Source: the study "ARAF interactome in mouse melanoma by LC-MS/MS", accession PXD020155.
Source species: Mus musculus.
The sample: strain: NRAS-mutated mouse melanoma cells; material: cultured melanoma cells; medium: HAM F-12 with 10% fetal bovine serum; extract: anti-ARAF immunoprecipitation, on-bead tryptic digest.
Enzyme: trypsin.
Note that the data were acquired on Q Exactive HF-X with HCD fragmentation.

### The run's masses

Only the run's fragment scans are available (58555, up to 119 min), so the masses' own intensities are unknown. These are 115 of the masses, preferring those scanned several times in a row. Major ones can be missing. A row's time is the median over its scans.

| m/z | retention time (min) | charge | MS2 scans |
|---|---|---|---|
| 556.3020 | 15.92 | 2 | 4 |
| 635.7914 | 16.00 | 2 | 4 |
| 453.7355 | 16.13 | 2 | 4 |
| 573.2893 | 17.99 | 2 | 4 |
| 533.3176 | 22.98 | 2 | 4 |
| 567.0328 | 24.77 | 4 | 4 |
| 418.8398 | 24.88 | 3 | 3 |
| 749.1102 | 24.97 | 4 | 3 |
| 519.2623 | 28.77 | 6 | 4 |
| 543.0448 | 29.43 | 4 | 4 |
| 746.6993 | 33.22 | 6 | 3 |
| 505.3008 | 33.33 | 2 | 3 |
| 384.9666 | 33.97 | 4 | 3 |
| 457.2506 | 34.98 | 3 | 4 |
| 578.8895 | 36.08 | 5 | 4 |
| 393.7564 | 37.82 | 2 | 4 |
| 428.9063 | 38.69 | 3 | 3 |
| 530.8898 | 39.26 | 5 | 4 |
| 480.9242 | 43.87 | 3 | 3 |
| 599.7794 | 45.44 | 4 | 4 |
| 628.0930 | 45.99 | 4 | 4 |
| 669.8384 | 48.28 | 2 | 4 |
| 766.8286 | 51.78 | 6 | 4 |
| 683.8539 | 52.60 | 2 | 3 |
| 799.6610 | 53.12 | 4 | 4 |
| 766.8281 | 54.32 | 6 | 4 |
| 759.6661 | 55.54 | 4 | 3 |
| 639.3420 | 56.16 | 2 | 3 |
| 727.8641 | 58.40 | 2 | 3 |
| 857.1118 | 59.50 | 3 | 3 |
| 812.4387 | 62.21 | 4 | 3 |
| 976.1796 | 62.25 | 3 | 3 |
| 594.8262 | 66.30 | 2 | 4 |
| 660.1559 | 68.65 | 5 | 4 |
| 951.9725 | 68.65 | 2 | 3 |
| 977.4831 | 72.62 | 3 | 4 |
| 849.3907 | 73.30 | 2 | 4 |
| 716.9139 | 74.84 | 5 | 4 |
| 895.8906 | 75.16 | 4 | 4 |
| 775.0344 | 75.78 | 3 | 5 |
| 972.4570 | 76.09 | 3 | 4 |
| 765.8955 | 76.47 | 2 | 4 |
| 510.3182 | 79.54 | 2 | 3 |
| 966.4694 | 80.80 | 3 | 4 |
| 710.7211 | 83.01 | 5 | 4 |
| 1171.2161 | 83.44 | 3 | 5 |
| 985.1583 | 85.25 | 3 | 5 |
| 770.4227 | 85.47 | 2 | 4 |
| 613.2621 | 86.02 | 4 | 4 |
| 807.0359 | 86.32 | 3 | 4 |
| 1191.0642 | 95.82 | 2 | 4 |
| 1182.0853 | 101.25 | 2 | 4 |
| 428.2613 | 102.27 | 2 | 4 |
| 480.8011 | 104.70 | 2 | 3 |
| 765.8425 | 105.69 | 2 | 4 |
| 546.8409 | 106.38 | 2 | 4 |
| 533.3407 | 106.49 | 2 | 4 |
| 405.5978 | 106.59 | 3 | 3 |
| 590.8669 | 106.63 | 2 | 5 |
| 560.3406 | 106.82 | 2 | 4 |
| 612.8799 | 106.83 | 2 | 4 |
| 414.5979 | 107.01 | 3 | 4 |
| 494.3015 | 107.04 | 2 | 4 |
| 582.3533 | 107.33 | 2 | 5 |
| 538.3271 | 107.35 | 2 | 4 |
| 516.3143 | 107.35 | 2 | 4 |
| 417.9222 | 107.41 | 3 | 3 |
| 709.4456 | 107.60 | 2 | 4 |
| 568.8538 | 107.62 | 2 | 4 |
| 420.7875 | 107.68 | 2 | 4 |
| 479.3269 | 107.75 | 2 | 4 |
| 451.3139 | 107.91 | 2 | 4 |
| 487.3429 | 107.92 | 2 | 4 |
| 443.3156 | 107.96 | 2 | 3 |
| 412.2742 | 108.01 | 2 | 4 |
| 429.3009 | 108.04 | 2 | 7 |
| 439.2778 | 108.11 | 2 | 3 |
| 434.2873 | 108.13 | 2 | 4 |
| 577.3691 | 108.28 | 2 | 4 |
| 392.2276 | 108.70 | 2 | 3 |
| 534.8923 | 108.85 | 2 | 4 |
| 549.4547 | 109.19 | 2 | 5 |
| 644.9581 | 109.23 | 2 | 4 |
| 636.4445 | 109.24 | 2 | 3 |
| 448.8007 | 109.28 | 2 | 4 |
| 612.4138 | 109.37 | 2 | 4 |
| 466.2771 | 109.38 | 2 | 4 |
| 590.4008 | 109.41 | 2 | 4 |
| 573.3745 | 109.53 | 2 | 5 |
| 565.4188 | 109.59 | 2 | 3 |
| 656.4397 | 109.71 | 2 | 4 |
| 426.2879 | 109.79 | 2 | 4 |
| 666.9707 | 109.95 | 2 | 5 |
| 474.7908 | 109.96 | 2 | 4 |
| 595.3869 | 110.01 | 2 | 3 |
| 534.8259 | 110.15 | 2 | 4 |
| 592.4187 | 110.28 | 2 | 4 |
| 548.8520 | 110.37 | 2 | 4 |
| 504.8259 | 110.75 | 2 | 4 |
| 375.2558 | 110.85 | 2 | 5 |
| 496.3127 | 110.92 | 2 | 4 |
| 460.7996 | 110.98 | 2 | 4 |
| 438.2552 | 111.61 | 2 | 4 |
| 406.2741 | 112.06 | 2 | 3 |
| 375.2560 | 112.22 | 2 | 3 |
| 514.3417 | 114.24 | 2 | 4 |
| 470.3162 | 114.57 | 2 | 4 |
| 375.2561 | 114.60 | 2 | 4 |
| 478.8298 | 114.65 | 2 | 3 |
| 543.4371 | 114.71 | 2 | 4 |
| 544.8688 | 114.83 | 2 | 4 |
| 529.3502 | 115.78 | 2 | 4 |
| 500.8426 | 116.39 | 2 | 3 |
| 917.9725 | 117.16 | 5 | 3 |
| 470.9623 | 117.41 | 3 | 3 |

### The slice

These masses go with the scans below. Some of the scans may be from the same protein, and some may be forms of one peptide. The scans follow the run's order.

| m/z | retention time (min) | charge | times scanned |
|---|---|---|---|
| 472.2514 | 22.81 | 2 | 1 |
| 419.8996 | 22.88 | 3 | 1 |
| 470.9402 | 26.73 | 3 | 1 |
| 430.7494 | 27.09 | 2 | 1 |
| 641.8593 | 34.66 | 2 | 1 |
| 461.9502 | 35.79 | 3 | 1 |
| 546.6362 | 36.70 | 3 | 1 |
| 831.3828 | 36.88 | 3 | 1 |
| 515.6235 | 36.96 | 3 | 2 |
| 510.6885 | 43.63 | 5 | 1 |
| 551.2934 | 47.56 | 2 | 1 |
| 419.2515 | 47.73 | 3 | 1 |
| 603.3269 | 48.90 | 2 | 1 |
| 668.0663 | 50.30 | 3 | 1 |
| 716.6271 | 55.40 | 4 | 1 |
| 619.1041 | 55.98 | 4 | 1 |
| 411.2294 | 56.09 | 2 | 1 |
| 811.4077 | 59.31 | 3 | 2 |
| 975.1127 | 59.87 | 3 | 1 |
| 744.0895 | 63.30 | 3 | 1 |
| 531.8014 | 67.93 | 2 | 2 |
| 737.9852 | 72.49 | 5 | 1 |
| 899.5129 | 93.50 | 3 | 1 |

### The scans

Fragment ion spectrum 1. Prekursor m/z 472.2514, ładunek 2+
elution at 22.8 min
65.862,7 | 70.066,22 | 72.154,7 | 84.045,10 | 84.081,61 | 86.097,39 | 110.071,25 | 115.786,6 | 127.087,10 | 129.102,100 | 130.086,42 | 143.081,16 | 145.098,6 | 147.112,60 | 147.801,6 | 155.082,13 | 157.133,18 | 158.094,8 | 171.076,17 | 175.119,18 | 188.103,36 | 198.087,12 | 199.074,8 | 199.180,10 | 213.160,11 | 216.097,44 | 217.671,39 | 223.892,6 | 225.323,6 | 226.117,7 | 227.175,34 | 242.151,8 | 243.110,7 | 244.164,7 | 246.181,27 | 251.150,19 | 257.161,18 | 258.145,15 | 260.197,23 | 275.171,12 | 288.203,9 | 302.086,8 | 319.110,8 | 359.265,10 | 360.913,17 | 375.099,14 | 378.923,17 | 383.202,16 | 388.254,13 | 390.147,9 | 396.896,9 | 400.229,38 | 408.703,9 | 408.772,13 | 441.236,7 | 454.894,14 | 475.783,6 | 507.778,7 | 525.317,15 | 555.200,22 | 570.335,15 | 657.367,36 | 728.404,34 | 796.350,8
Marked peaks: immonium P (70.066), immonium Q-NH3 (84.045), immonium L/I (86.097), y1-NH3 (158.094), y1 (175.119), a2 (188.103), b2-H2O (198.087), b2-NH3 (199.074), b2 (216.097), y4 2+ (257.161), internal SGL (258.145), y3-NH3 (383.202), y3 (400.229), y5 (570.335), y6 (657.367), y7 (728.404)
Best candidate: NTASGLPQR
Reliability: high, 99%
Protein: PHD and RING finger domain-containing protein 1 (Phrf1, A6H619)

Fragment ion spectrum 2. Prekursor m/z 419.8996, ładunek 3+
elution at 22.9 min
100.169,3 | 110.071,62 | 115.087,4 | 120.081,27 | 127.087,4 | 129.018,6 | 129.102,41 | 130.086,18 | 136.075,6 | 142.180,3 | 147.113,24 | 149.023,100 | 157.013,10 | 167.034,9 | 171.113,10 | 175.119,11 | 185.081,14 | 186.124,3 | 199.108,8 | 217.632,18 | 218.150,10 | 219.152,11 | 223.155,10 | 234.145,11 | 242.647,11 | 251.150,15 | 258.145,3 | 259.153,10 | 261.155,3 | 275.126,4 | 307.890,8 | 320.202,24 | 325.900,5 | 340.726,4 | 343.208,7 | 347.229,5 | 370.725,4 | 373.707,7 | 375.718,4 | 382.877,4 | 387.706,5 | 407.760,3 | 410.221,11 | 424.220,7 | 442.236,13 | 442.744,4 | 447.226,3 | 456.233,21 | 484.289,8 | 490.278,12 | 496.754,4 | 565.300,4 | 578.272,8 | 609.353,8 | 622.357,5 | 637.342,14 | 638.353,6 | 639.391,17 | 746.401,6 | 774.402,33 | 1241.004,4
Marked peaks: immonium H (110.071), immonium F (120.081), y1-H2O (129.102), y1-NH3 (130.086), immonium Y (136.075), y1 (147.113), y2 (234.145), y4 2+ (242.647), y3 (347.229), b6 2+ (387.706), b7-H2O 2+ (447.226), b7 2+ (456.233), y4 (484.289), b4 (490.278), a5 (609.353), b5 (637.342), b6 (774.402)
Best candidate: YRGLFHHISK
Reliability: high, 99%
Protein: Malonyl-CoA decarboxylase, mitochondrial (Mlycd, Q99J39)

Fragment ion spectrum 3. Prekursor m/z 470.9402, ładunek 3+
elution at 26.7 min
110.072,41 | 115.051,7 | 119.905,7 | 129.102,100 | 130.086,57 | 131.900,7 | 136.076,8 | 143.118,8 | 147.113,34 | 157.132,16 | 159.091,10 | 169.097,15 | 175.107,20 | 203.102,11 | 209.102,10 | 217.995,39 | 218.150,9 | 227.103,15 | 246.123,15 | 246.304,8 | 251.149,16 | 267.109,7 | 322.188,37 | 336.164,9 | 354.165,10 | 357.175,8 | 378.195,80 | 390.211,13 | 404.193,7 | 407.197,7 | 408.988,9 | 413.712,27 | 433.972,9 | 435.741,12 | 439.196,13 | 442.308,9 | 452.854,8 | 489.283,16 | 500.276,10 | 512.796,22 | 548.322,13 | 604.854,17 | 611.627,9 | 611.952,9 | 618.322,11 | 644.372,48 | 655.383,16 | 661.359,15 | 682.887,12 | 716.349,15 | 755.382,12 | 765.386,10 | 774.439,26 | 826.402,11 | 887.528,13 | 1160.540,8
Marked peaks: immonium H (110.072), y1-H2O (129.102), y1-NH3 (130.086), y1 (147.113), a2 (175.107), b2 (203.102), y9 2+ (512.796), y10 2+ (548.322), y11 2+ (604.854), y12 2+ (655.383), y6 (661.359), y7 (774.439), y8 (887.528)
Best candidate: TTLAHIIANNSKK
Reliability: high, 99%
Protein: ATPase WRNIP1 (Wrnip1, Q91XU0)
Probable co-eluting peptide: LAHEVGWK/2 at m/z 470.26, with b3 (322.188), y3 (390.211), y4 (489.283), y5 (618.322), y6 (755.382)

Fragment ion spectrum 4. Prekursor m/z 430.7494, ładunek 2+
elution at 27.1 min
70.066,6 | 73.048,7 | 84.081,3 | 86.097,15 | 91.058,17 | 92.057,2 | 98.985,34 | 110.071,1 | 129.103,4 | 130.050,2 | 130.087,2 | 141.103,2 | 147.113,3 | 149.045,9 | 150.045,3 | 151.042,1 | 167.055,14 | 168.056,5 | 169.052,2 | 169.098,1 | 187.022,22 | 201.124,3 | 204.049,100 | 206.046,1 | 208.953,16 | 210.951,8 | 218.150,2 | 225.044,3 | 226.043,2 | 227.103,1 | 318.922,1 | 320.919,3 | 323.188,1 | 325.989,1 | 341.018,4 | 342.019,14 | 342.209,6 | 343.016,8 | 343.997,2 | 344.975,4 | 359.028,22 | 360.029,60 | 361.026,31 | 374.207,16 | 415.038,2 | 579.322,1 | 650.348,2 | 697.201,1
Marked peaks: immonium P (70.066), immonium K-NH3 (84.081), immonium L/I (86.097), y1-H2O (129.103), y1-NH3 (130.087), y1 (147.113), y2-NH3 (201.124), y2 (218.150), y7-CH4SO 2+ (342.209), y7 2+ (374.207), y5 (579.322), y6 (650.348)
Best candidate: IPAM(+15.99)TIAK
Reliability: fairly high, 85%
Close rivals: none of these, very low, 15%
Protein: 60 kDa heat shock protein, mitochondrial (Hspd1, P63038)

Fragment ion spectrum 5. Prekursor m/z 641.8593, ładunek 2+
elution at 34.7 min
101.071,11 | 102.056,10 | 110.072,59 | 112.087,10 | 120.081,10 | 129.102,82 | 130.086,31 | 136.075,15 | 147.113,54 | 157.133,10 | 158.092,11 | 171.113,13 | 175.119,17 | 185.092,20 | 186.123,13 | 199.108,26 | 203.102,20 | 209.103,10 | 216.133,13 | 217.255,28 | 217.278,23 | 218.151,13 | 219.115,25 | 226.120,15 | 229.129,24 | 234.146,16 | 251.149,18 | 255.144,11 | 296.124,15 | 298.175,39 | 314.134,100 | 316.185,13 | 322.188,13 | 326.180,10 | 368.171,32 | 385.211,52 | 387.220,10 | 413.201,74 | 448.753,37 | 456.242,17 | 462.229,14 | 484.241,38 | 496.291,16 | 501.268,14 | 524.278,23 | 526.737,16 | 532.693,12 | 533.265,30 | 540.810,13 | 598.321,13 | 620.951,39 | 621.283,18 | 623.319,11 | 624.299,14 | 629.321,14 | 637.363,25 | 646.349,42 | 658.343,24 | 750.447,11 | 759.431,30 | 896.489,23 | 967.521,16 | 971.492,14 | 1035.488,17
Compared with scan 3, the neutral mass is about 128.09 Da lighter. Recurring here: scan 3's b2 and y1. Shifted by that mass, divided by the ion's charge: scan 3's y6 to 533.265 (y5 here), y7 to 646.349 (y6 here), y8 to 759.431 (y7 here), y9 2+ to 448.753 (y8 2+ here), y11 2+ to 540.810 (y10 2+ here).
Marked peaks: immonium H (110.072), y1-H2O (129.102), y1-NH3 (130.086), y1 (147.113), b2-H2O (185.092), b2 (203.102), y2-H2O (216.133), y2 (234.146), b3-H2O (298.175), b3 (316.185), internal LAH (322.188), b4 (387.220), y8 2+ (448.753), y4 (462.229), b5 (524.278), y5 (533.265), y10 2+ (540.810), y6-NH3 (629.321), b6 (637.363), y6 (646.349), b7 (750.447), y7 (759.431), y8 (896.489), y9 (967.521)
Best candidate: TTLAHIIANNSK
Reliability: high, 99%
Protein: ATPase WRNIP1 (Wrnip1, Q91XU0)

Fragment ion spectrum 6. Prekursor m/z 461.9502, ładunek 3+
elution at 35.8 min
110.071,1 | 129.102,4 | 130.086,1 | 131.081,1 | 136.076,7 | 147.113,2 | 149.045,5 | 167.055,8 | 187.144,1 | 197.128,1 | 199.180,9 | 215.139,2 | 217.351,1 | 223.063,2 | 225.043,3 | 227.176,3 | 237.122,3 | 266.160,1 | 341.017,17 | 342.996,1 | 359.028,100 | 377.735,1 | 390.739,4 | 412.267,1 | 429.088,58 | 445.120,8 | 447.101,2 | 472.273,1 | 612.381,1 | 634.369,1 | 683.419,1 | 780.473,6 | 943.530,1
Marked peaks: immonium H (110.071), y1-H2O (129.102), y1-NH3 (130.086), immonium Y (136.076), y1 (147.113), a2 (199.180), b2 (227.176), y7 2+ (390.739), y3 (412.267), y8 2+ (472.273), y5 (612.381), y6 (683.419), y7 (780.473), y8 (943.530)
Best candidate: LIITYPATVHKK
Reliability: high, 99%
Protein: DNA-directed RNA polymerase I subunit RPA1 (Polr1a, O35134)

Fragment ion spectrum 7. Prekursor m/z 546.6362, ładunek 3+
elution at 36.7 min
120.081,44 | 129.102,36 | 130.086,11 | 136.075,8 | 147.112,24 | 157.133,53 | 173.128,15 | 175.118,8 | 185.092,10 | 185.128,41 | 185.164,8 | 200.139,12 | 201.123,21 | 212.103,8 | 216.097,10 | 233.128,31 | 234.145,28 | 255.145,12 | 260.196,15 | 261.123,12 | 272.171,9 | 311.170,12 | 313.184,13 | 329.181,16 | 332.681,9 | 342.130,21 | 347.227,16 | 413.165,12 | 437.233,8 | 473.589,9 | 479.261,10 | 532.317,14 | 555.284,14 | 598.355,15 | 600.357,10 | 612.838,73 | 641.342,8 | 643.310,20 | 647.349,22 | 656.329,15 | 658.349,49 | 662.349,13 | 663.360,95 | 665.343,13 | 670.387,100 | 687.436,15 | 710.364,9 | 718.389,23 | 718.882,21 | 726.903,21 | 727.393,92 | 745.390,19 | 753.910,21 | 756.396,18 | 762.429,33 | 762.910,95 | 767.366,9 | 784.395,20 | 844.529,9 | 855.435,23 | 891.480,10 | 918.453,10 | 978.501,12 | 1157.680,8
Marked peaks: a2 (157.133), internal SL-CO (173.128), y1 (175.118), internal PS (185.092), b2 (185.128), internal SL (201.123), y2-NH3 (255.145), y2 (272.171), b3 (313.184), internal PVRSD (555.284), y11 2+ (612.838), y12 2+ (663.360), y6 (670.387), y13-H2O 2+ (718.389), y13-NH3 2+ (718.882), y13 2+ (727.393), y14-H2O 2+ (753.910), y14 2+ (762.910)
Best candidate: IAQTPVRSDPSLTPR
Reliability: high, 99%
Protein: PHD and RING finger domain-containing protein 1 (Phrf1, A6H619)

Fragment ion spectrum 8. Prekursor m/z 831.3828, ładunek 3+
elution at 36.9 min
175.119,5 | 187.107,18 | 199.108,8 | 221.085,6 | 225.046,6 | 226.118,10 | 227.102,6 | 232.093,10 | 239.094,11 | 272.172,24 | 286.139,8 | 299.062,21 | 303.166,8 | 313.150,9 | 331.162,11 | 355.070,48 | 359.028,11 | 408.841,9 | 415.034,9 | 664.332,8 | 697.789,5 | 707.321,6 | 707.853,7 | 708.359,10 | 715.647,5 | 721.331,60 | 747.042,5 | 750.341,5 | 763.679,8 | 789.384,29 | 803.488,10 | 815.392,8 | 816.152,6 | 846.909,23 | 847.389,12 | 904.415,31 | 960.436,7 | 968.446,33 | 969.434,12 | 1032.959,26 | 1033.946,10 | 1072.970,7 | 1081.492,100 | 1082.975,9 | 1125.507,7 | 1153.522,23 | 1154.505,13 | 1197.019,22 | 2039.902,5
Marked peaks: y1 (175.119), b2 (187.107), internal PE-CO (199.108), b3-H2O (226.118), internal PE (227.102), internal SGS (232.093), y2 (272.172), a4 (303.166), b4-H2O (313.150), b4 (331.162), y12 2+ (664.332), y13 2+ (707.853), y13 2+ isotope (708.359), y20 3+ (750.341), y14 2+ (789.384), y15 2+ (846.909), y16 2+ (904.415), y17 2+ (968.446), y18 2+ (1032.959), y19-NH3 2+ (1072.970), y19 2+ (1081.492), y21 2+ (1153.522), y22 2+ (1197.019)
Best candidate: VSGSPEQDDYSSGRQEALGQEPR
Reliability: high, 99%
Protein: RNA-binding protein 45 (Rbm45, Q8BHN5)

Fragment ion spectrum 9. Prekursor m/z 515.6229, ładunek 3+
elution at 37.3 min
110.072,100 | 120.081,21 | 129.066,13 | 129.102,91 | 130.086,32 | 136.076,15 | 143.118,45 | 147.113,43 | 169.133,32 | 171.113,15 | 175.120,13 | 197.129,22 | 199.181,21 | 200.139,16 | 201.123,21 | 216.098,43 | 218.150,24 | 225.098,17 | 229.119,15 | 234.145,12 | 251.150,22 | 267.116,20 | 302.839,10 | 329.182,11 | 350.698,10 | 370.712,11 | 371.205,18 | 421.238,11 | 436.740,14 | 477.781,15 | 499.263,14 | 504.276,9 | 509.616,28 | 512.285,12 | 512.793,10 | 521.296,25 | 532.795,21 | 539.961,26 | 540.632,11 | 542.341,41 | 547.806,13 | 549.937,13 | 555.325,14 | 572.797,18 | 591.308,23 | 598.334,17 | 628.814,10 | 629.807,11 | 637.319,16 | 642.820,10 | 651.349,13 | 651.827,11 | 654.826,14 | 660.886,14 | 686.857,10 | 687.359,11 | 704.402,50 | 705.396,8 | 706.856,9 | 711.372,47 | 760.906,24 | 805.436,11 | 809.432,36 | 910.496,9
Marked peaks: immonium H (110.072), immonium F (120.081), y1-H2O (129.102), y1-NH3 (130.086), y1 (147.113), y2-H2O (200.139), y2-NH3 (201.123), y2 (218.150), b2 (225.098), b6 2+ (370.712), b7 2+ (421.238), b8 2+ (477.781), y5 (504.276), prec-H2O 3+ (509.616), b9-H2O 2+ (512.285), b9 2+ (521.296), b10-H2O 2+ (547.806), y6 (591.308), b11-H2O 2+ (598.334), y12 2+ (660.886), y7-NH3 (687.359), y7 (704.402), y8 (805.436)
Best candidate: HSIRFVTLSATNAK
Reliability: high, 99%
Protein: ATPase WRNIP1 (Wrnip1, Q91XU0)

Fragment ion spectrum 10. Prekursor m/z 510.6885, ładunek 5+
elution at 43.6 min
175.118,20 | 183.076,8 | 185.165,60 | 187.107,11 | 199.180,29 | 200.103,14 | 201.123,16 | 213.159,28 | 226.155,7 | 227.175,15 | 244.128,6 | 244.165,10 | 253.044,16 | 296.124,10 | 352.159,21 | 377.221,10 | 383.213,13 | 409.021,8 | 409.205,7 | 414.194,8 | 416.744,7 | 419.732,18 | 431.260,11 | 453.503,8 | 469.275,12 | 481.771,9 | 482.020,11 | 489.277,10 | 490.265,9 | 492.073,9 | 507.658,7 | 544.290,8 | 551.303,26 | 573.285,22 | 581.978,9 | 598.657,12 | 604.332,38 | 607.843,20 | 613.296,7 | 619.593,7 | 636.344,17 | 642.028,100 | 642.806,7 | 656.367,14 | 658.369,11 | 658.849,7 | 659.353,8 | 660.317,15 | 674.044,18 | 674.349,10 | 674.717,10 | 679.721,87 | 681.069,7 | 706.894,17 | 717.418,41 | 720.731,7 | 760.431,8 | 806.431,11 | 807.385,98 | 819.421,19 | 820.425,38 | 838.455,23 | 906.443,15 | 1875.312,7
Marked peaks: y1 (175.118), y3 (383.213), y9 2+ (551.303), y15 3+ (604.332), y10 2+ (607.843), y16 3+ (642.028), y11 2+ (658.369), y17 3+ (679.721), y12 2+ (706.894), y18 3+ (717.418)
Best candidate: NGDILLLNRQPTLHRPSIQAHR
Reliability: fairly high, 90%
Protein: DNA-directed RNA polymerase I subunit RPA1 (Polr1a, O35134)

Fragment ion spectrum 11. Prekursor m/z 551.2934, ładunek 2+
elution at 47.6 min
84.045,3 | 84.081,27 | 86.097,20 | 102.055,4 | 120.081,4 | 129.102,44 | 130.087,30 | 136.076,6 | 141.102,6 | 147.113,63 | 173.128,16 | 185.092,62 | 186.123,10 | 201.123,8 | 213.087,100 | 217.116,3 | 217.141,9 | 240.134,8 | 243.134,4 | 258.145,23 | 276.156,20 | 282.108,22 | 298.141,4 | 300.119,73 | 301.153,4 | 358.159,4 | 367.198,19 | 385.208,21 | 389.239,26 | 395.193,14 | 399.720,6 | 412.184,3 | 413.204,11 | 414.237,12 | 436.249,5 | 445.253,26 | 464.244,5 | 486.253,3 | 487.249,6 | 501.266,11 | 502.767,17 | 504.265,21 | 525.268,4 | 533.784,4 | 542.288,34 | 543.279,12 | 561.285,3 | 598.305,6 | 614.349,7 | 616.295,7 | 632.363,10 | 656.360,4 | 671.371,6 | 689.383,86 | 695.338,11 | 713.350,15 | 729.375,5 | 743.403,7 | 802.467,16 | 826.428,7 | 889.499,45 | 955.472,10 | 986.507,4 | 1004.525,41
Marked peaks: immonium E-H2O (84.045), immonium K-NH3 (84.081), immonium E (102.055), immonium F (120.081), y1-H2O (129.102), y1-NH3 (130.087), y1 (147.113), y2-H2O (258.145), y2 (276.156), y7 2+ (487.249), prec-H2O 2+ (542.288), b5-H2O (671.371), b5 (689.383), b6 (826.428), b7 (955.472)
Best candidate: KFREQHEK
Reliability: fairly high, 95%
Protein: RIKEN cDNA 1700013H16 gene (1700013H16Rik, Q9DAC5)

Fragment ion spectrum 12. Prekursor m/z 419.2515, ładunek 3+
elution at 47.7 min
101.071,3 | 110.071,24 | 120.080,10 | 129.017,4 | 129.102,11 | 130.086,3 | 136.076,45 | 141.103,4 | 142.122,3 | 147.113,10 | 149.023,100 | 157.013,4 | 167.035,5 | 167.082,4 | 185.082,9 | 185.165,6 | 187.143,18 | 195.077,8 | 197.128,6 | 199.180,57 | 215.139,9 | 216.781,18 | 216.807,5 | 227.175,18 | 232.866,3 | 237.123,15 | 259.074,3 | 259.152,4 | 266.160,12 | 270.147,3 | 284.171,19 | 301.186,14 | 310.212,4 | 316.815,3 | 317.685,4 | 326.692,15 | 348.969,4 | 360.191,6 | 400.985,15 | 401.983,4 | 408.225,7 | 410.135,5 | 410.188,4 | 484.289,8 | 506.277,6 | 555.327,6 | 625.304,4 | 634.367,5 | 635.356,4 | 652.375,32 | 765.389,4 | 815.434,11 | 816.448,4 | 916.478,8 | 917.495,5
Compared with scan 6, the neutral mass is about 128.10 Da lighter. Shared peaks include that scan's b2 and y1. Shifted by that mass, divided by the ion's charge: that scan's y3 to 284.171 (y2 here), y5 to 484.289 (y4 here), y6 to 555.327 (y5 here), y7 to 652.375 (y6 here), y7 2+ to 326.692 (y6 2+ here).
Marked peaks: immonium H (110.071), y1-H2O (129.102), y1-NH3 (130.086), immonium Y (136.076), y1 (147.113), internal IT-CO (187.143), internal IT-H2O (197.128), a2 (199.180), internal IT (215.139), b2 (227.175), y2-H2O (266.160), y2 (284.171), y6-H2O 2+ (317.685), y6 2+ (326.692), y7 2+ (408.225), y4 (484.289), y9-H2O 2+ (506.277), y5 (555.327), y6-H2O (634.367), y6-NH3 (635.356), y6 (652.375), y7 (815.434), y8 (916.478)
Best candidate: LIITYPATVHK
Reliability: high, 99%
Protein: DNA-directed RNA polymerase I subunit RPA1 (Polr1a, O35134)

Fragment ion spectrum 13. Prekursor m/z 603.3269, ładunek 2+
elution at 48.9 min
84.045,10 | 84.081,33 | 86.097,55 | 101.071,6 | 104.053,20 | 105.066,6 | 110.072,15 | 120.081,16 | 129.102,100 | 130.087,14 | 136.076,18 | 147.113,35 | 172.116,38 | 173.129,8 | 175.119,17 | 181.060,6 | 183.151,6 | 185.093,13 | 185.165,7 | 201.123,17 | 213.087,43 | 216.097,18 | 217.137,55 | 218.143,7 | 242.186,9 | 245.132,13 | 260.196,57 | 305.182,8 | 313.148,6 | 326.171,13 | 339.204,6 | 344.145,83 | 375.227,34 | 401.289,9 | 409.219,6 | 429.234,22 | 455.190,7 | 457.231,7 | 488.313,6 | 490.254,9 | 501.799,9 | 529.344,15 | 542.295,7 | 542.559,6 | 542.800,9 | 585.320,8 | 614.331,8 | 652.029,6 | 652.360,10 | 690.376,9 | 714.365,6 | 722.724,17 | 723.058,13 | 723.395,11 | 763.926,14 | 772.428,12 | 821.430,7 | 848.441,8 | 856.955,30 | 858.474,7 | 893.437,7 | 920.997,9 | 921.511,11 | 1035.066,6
Marked peaks: none made
Best candidate: unidentified

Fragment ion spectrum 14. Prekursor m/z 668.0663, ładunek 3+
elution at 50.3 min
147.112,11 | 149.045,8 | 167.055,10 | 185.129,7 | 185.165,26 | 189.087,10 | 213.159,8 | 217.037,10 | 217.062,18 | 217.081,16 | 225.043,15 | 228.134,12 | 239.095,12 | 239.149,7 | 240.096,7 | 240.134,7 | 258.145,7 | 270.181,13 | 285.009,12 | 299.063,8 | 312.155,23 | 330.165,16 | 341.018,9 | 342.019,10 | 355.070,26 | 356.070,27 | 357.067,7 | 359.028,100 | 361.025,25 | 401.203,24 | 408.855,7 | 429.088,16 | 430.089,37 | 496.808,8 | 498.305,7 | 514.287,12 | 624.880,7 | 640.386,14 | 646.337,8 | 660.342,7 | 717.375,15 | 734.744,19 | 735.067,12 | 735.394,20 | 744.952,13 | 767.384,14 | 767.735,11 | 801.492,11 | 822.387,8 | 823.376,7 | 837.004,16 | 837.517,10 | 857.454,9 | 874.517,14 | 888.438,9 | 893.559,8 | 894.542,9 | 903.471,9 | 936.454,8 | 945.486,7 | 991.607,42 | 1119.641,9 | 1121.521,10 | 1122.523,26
Marked peaks: a2 (189.087), b2 (217.081), b3-H2O (312.155), b3 (330.165), b4 (401.203), internal LQKQ (498.305), b5 (514.287), y13 2+ (744.952), y14 2+ (801.492), y15 2+ (837.004), y16 2+ (893.559), y8 (894.542), y9 (991.607), y10 (1119.641)
Best candidate: DTLALLQKQPPQRPVAKV
Reliability: fairly high, 90%
Protein: Coiled-coil domain-containing protein 86 (Ccdc86, Q9JJ89)

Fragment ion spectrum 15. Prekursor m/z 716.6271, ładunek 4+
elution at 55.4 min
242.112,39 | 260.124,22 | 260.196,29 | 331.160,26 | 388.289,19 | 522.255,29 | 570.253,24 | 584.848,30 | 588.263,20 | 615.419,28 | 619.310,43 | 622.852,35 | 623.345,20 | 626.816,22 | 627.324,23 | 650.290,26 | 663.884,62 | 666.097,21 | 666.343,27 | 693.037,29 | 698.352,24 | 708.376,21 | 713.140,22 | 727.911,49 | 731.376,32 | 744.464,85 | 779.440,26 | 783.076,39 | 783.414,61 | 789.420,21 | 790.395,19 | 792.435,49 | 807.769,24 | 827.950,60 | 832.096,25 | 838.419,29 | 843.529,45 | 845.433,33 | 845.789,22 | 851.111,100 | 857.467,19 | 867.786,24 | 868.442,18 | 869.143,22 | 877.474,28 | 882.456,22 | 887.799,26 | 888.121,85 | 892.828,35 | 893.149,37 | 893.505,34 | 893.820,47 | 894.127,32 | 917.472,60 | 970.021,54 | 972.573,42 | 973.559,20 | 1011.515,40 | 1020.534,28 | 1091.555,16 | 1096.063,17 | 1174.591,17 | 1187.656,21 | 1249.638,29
Marked peaks: y10 2+ (584.848), y12 2+ (663.884), y13 2+ (727.911), y22 3+ (783.076), y14-H2O 2+ (783.414), y14 2+ (792.435), y15 2+ (827.950), y23 3+ (832.096), y24 3+ (851.111), y16 2+ (877.474), y26 3+ (917.472), y18 2+ (970.021), y20 2+ (1096.063)
Best candidate: LAQGFGVDHGQVAEQSAGVLQLRQQAR
Reliability: fairly high, 90%
Protein: Malonyl-CoA decarboxylase, mitochondrial (Mlycd, Q99J39)

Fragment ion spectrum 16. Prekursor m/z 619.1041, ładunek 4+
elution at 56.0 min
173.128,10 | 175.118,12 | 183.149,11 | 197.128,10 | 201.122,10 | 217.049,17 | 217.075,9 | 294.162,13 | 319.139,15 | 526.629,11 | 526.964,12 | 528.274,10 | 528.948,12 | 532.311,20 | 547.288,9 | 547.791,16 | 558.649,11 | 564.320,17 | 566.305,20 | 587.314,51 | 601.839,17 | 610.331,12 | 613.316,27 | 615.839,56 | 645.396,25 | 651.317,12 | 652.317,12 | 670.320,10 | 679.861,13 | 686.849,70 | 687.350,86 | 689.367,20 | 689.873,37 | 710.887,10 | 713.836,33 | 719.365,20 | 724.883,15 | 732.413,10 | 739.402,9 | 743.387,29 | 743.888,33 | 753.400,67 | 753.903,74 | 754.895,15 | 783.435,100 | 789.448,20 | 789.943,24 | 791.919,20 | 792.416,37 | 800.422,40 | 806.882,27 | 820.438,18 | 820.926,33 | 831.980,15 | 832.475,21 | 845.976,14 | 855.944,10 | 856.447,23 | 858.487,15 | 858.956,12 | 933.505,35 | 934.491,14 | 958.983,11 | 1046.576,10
Marked peaks: y1 (175.118), y5 2+ (294.162), b14 3+ (526.629), b14 3+ isotope (526.964), b15 3+ (564.320), y5 (587.314), y11-NH3 2+ (610.331), b13 2+ (732.413), y7 (783.435), b14 2+ (789.448), b15 2+ (845.976)
Best candidate: SRRLEGLKPLSPENLPVPEVSR
Reliability: low, 60%
Close rivals: none of these, low, 40%
Protein: Coiled-coil domain-containing protein 86 (Ccdc86, Q9JJ89), if the peptide is right
Probable co-eluting peptide: NGFIQSLKDDPSQSTNVLGEAKK/4 at m/z 619.82, with b3 (319.139), y5 (532.311), y6 (645.396), y10 (1046.576)

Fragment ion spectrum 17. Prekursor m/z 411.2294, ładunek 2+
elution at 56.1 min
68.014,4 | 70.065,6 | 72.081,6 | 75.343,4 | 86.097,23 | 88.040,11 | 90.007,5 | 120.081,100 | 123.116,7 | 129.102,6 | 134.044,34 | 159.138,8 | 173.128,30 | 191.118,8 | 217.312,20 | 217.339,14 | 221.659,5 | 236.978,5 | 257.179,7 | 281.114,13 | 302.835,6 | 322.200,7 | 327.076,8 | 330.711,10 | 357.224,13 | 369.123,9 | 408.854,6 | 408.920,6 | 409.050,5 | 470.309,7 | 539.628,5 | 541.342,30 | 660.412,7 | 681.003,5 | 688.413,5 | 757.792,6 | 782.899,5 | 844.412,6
Marked peaks: immonium L/I (86.097), immonium D (88.040), immonium F (120.081), y1 (134.044), a2 (173.128), y2 (281.114), b3 (357.224), b4 (470.309), b5 (541.342), b6 (688.413)
Best candidate: SLRIAFD
Reliability: high, 98%
Protein: Nuclear pore glycoprotein p62 (Nup62, Q63850)

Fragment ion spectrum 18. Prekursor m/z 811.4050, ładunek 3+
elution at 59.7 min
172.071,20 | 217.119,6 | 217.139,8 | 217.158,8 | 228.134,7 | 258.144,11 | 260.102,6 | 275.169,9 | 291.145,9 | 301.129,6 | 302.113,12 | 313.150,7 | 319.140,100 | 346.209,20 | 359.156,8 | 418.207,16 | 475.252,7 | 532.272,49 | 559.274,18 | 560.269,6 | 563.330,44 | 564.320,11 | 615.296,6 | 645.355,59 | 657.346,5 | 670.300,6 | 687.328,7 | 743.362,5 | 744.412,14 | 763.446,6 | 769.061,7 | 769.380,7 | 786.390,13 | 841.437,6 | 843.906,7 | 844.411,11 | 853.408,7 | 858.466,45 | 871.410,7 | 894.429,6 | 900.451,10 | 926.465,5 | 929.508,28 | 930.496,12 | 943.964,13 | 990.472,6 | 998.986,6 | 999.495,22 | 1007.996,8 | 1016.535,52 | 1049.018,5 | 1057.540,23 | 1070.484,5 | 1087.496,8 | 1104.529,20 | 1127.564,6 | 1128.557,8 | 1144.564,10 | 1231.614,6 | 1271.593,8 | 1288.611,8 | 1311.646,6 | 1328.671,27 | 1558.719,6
Marked peaks: b2 (172.071), internal VQ (228.134), y2-NH3 (258.144), y2 (275.169), a3 (291.145), b3-H2O (301.129), b3-NH3 (302.113), internal PSQ (313.150), b3 (319.140), y3 (346.209), internal KDD (359.156), b4 (418.207), y4 (475.252), y5 (532.272), b6-H2O (615.296), y6 (645.355), b14-H2O 2+ (743.362), y7 (744.412), y8-NH3 (841.437), y16 2+ (843.906), y16 2+ isotope (844.411), y8 (858.466), b17 2+ (894.429), y17 2+ (900.451), y9 (929.508), y18 2+ (943.964), y19-H2O 2+ (998.986), y10-NH3 (999.495), y19 2+ (1007.996), y10 (1016.535), y20-NH3 2+ (1049.018), y20 2+ (1057.540), b10-NH3 (1087.496), b10 (1104.529), y11-NH3 (1127.564), y11-NH3 isotope (1128.557), y12 (1231.614), b12-NH3 (1271.593), b12 (1288.611), y13-NH3 (1311.646), y13 (1328.671), y15 (1558.719)
Best candidate: NGFVQSLKDDPSQSANVLGEAQK
Reliability: medium, 75%
Close rivals: none of these, very low, 25%

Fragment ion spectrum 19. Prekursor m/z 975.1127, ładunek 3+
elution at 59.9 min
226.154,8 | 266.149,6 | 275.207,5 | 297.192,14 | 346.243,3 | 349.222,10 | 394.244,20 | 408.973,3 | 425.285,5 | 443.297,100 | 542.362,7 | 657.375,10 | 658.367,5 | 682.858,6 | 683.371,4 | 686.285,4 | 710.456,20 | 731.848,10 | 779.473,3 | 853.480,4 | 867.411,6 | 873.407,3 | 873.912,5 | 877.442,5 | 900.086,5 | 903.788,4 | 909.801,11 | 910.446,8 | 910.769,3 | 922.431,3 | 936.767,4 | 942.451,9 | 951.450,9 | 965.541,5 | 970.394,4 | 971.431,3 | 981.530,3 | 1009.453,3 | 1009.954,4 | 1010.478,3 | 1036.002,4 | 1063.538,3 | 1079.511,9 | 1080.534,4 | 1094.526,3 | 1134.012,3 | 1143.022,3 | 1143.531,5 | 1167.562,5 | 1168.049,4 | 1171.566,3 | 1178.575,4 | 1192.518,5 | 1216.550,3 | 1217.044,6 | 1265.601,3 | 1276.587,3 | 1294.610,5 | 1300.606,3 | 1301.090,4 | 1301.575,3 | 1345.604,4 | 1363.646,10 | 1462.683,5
Marked peaks: none made
Best candidate: unidentified

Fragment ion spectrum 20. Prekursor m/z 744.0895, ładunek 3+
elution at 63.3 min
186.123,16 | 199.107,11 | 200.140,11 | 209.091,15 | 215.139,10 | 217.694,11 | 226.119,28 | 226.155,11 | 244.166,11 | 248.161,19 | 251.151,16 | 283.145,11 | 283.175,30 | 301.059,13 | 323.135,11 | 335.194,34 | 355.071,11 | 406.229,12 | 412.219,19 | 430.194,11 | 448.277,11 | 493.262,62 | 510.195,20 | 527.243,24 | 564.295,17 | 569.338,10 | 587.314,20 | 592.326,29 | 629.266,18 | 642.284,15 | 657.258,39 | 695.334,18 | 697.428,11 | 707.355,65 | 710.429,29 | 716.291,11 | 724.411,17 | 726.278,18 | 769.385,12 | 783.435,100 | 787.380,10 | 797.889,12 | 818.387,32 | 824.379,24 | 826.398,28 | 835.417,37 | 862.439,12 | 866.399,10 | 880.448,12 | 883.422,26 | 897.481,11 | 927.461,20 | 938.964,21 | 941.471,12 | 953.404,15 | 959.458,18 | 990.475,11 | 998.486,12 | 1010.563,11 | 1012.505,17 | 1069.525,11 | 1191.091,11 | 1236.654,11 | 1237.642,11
Marked peaks: b5 (569.338), y5 (587.314), b6 (697.428), b13 2+ (724.411), y7 (783.435), y9 (1010.563), y11 (1236.654)
Best candidate: RLEGLKPLSPENLPVPEVSR
Reliability: fairly high, 90%
Protein: Coiled-coil domain-containing protein 86 (Ccdc86, Q9JJ89)

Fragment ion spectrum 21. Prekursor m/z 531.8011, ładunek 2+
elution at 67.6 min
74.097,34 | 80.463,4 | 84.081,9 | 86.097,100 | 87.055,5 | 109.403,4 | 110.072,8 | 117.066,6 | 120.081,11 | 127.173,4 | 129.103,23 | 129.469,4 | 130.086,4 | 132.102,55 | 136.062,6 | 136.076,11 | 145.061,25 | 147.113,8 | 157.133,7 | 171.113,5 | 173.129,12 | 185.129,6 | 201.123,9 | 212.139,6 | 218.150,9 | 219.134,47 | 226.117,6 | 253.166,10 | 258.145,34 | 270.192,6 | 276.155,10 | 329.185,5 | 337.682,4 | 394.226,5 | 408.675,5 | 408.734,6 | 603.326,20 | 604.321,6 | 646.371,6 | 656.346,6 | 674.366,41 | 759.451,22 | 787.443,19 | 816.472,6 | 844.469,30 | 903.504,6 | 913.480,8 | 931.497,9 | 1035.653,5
Marked peaks: immonium L/I (86.097), internal GS-CO (117.066), immonium F (120.081), y1 (132.102), internal GS (145.061), internal AL-CO (157.133), internal LG (171.113), internal AL (185.129), y2-H2O (201.123), y2 (219.134), b2-NH3 (253.166), y3-H2O (258.145), b2 (270.192), y3 (276.155), b6 2+ (337.682), b7 2+ (394.226), b5 (603.326), a6 (646.371), b6-H2O (656.346), b6 (674.366), a7 (759.451), b7 (787.443), a8 (816.472), b8 (844.469), a9 (903.504), b9-H2O (913.480), b9 (931.497)
Best candidate: IRFGEALGSL
Reliability: high, 99%
Protein: Phosphatidylserine decarboxylase proenzyme, mitochondrial (Pisd, Q8BSF4)

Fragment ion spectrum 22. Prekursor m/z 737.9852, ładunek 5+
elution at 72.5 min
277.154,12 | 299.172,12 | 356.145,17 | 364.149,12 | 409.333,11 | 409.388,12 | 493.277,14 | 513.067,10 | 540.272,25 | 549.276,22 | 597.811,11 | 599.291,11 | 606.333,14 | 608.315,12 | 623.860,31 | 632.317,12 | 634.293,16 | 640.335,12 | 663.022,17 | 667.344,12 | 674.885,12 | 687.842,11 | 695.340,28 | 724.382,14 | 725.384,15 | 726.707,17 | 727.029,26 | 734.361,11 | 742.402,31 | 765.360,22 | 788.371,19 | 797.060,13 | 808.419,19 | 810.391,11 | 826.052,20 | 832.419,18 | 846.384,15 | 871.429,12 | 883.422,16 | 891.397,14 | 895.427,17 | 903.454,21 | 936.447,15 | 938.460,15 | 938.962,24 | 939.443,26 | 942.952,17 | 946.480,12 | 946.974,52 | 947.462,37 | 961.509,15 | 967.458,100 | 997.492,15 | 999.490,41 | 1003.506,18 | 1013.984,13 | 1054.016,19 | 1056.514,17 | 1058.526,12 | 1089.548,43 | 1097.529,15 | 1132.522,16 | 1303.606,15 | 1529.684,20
Marked peaks: internal AQV (299.172), internal PEE (356.145), y4 (493.277), b10-H2O 2+ (540.272), b10 2+ (549.276), y5 (608.315), y6 (695.340), b7-NH3 (725.384), y21 3+ (726.707), b7 (742.402), y7 (808.419), b16-NH3 2+ (832.419), y17 2+ (903.454), y18-NH3 2+ (938.460), y18-NH3 2+ isotope (938.962), y18 2+ (946.974), y19 2+ (1003.506), y21 2+ (1089.548), b10 (1097.529)
Best candidate: QSKPVTTPEEIAQVATISANGDKDIGNIISDAM(+15.99)KK
Reliability: fairly high, 90%
Protein: 60 kDa heat shock protein, mitochondrial (Hspd1, P63038)

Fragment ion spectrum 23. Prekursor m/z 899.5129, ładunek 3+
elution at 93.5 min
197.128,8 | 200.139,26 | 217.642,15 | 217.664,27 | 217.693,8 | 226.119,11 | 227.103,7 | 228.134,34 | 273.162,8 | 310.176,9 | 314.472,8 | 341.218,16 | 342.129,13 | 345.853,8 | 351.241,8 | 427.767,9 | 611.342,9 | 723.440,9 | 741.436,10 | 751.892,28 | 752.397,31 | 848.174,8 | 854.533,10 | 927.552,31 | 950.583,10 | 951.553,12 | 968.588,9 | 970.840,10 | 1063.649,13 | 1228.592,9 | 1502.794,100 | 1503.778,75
Marked peaks: a2 (200.139), internal PE (227.103), b2 (228.134), b3-NH3 (310.176), internal LIN (341.218), internal PED (342.129), b6-NH3 (611.342), b7-H2O (723.440), b7 (741.436), y14 2+ (751.892), y14 2+ isotope (752.397), b8 (854.533), y9 (927.552), b9-H2O (950.583), b9-NH3 (951.553), b9 (968.588), b10-H2O (1063.649), y14 (1502.794)
Best candidate: QVVSTLLINIIPEDYAPLNLSGKAK
Reliability: fairly high, 90%
Protein: DNA-directed RNA polymerase I subunit RPA1 (Polr1a, O35134)

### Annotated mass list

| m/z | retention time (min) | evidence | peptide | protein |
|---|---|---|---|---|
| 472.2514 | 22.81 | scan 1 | NTASGLPQR | Phrf1 |
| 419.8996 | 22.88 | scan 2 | YRGLFHHISK | Mlycd |
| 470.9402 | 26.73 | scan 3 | TTLAHIIANNSKK | Wrnip1 |
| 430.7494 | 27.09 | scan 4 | IPAM(+15.99)TIAK | Hspd1 |
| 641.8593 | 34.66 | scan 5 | TTLAHIIANNSK | Wrnip1 |
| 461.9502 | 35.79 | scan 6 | LIITYPATVHKK | Polr1a |
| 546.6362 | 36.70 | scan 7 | IAQTPVRSDPSLTPR | Phrf1 |
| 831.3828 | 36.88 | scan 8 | VSGSPEQDDYSSGRQEALGQEPR | Rbm45 |
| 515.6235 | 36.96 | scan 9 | HSIRFVTLSATNAK | Wrnip1 |
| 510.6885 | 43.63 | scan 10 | NGDILLLNRQPTLHRPSIQAHR | Polr1a |
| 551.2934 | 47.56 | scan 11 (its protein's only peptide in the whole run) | KFREQHEK | RIKEN cDNA 1700013H16 gene (Q9DAC5) (rests on one peptide) |
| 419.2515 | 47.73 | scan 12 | LIITYPATVHK | Polr1a |
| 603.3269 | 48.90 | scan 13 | not assigned | - |
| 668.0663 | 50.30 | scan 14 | DTLALLQKQPPQRPVAKV | Ccdc86 |
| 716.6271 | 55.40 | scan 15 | LAQGFGVDHGQVAEQSAGVLQLRQQAR | Mlycd |
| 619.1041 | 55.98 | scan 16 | SRRLEGLKPLSPENLPVPEVSR (uncertain) | Ccdc86, if the peptide is right |
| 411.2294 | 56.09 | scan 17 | SLRIAFD | Nup62 |
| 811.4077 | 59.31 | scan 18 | NGFVQSLKDDPSQSANVLGEAQK (uncertain) | - |
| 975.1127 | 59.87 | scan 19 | not assigned | - |
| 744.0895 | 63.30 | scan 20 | RLEGLKPLSPENLPVPEVSR | Ccdc86 |
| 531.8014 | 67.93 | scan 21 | IRFGEALGSL | Pisd |
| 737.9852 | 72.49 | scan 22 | QSKPVTTPEEIAQVATISANGDKDIGNIISDAM(+15.99)KK | Hspd1 |
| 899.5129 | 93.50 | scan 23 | QVVSTLLINIIPEDYAPLNLSGKAK | Polr1a |

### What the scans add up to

- Scans 1 and 7: 2 peptides of PHD and RING finger domain-containing protein 1 (Phrf1, A6H619). These scans cover residues 600-614 and 661-669 of its 1682 residues.
- Scans 2 and 15: 2 peptides of Malonyl-CoA decarboxylase, mitochondrial (Mlycd, Q99J39). These scans cover residues 90-116 and 136-145 of its 492 residues.
- Scans 3, 5 and 9: 3 peptides of ATPase WRNIP1 (Wrnip1, Q91XU0). These scans cover residues 270-296 of its 660 residues.
- Scans 4 and 22: 2 peptides of 60 kDa heat shock protein, mitochondrial (Hspd1, P63038). These scans cover residues 158-192 and 474-481 of its 573 residues.
- Scans 6, 10, 12 and 23: 4 peptides of DNA-directed RNA polymerase I subunit RPA1 (Polr1a, O35134). These scans cover residues 223-234, 551-572 and 693-717 of its 1717 residues.
- Scans 14 and 20: 2 peptides of Coiled-coil domain-containing protein 86 (Ccdc86, Q9JJ89). These scans cover residues 10-29 and 409-426 of its 426 residues. Scan 16 may belong here too.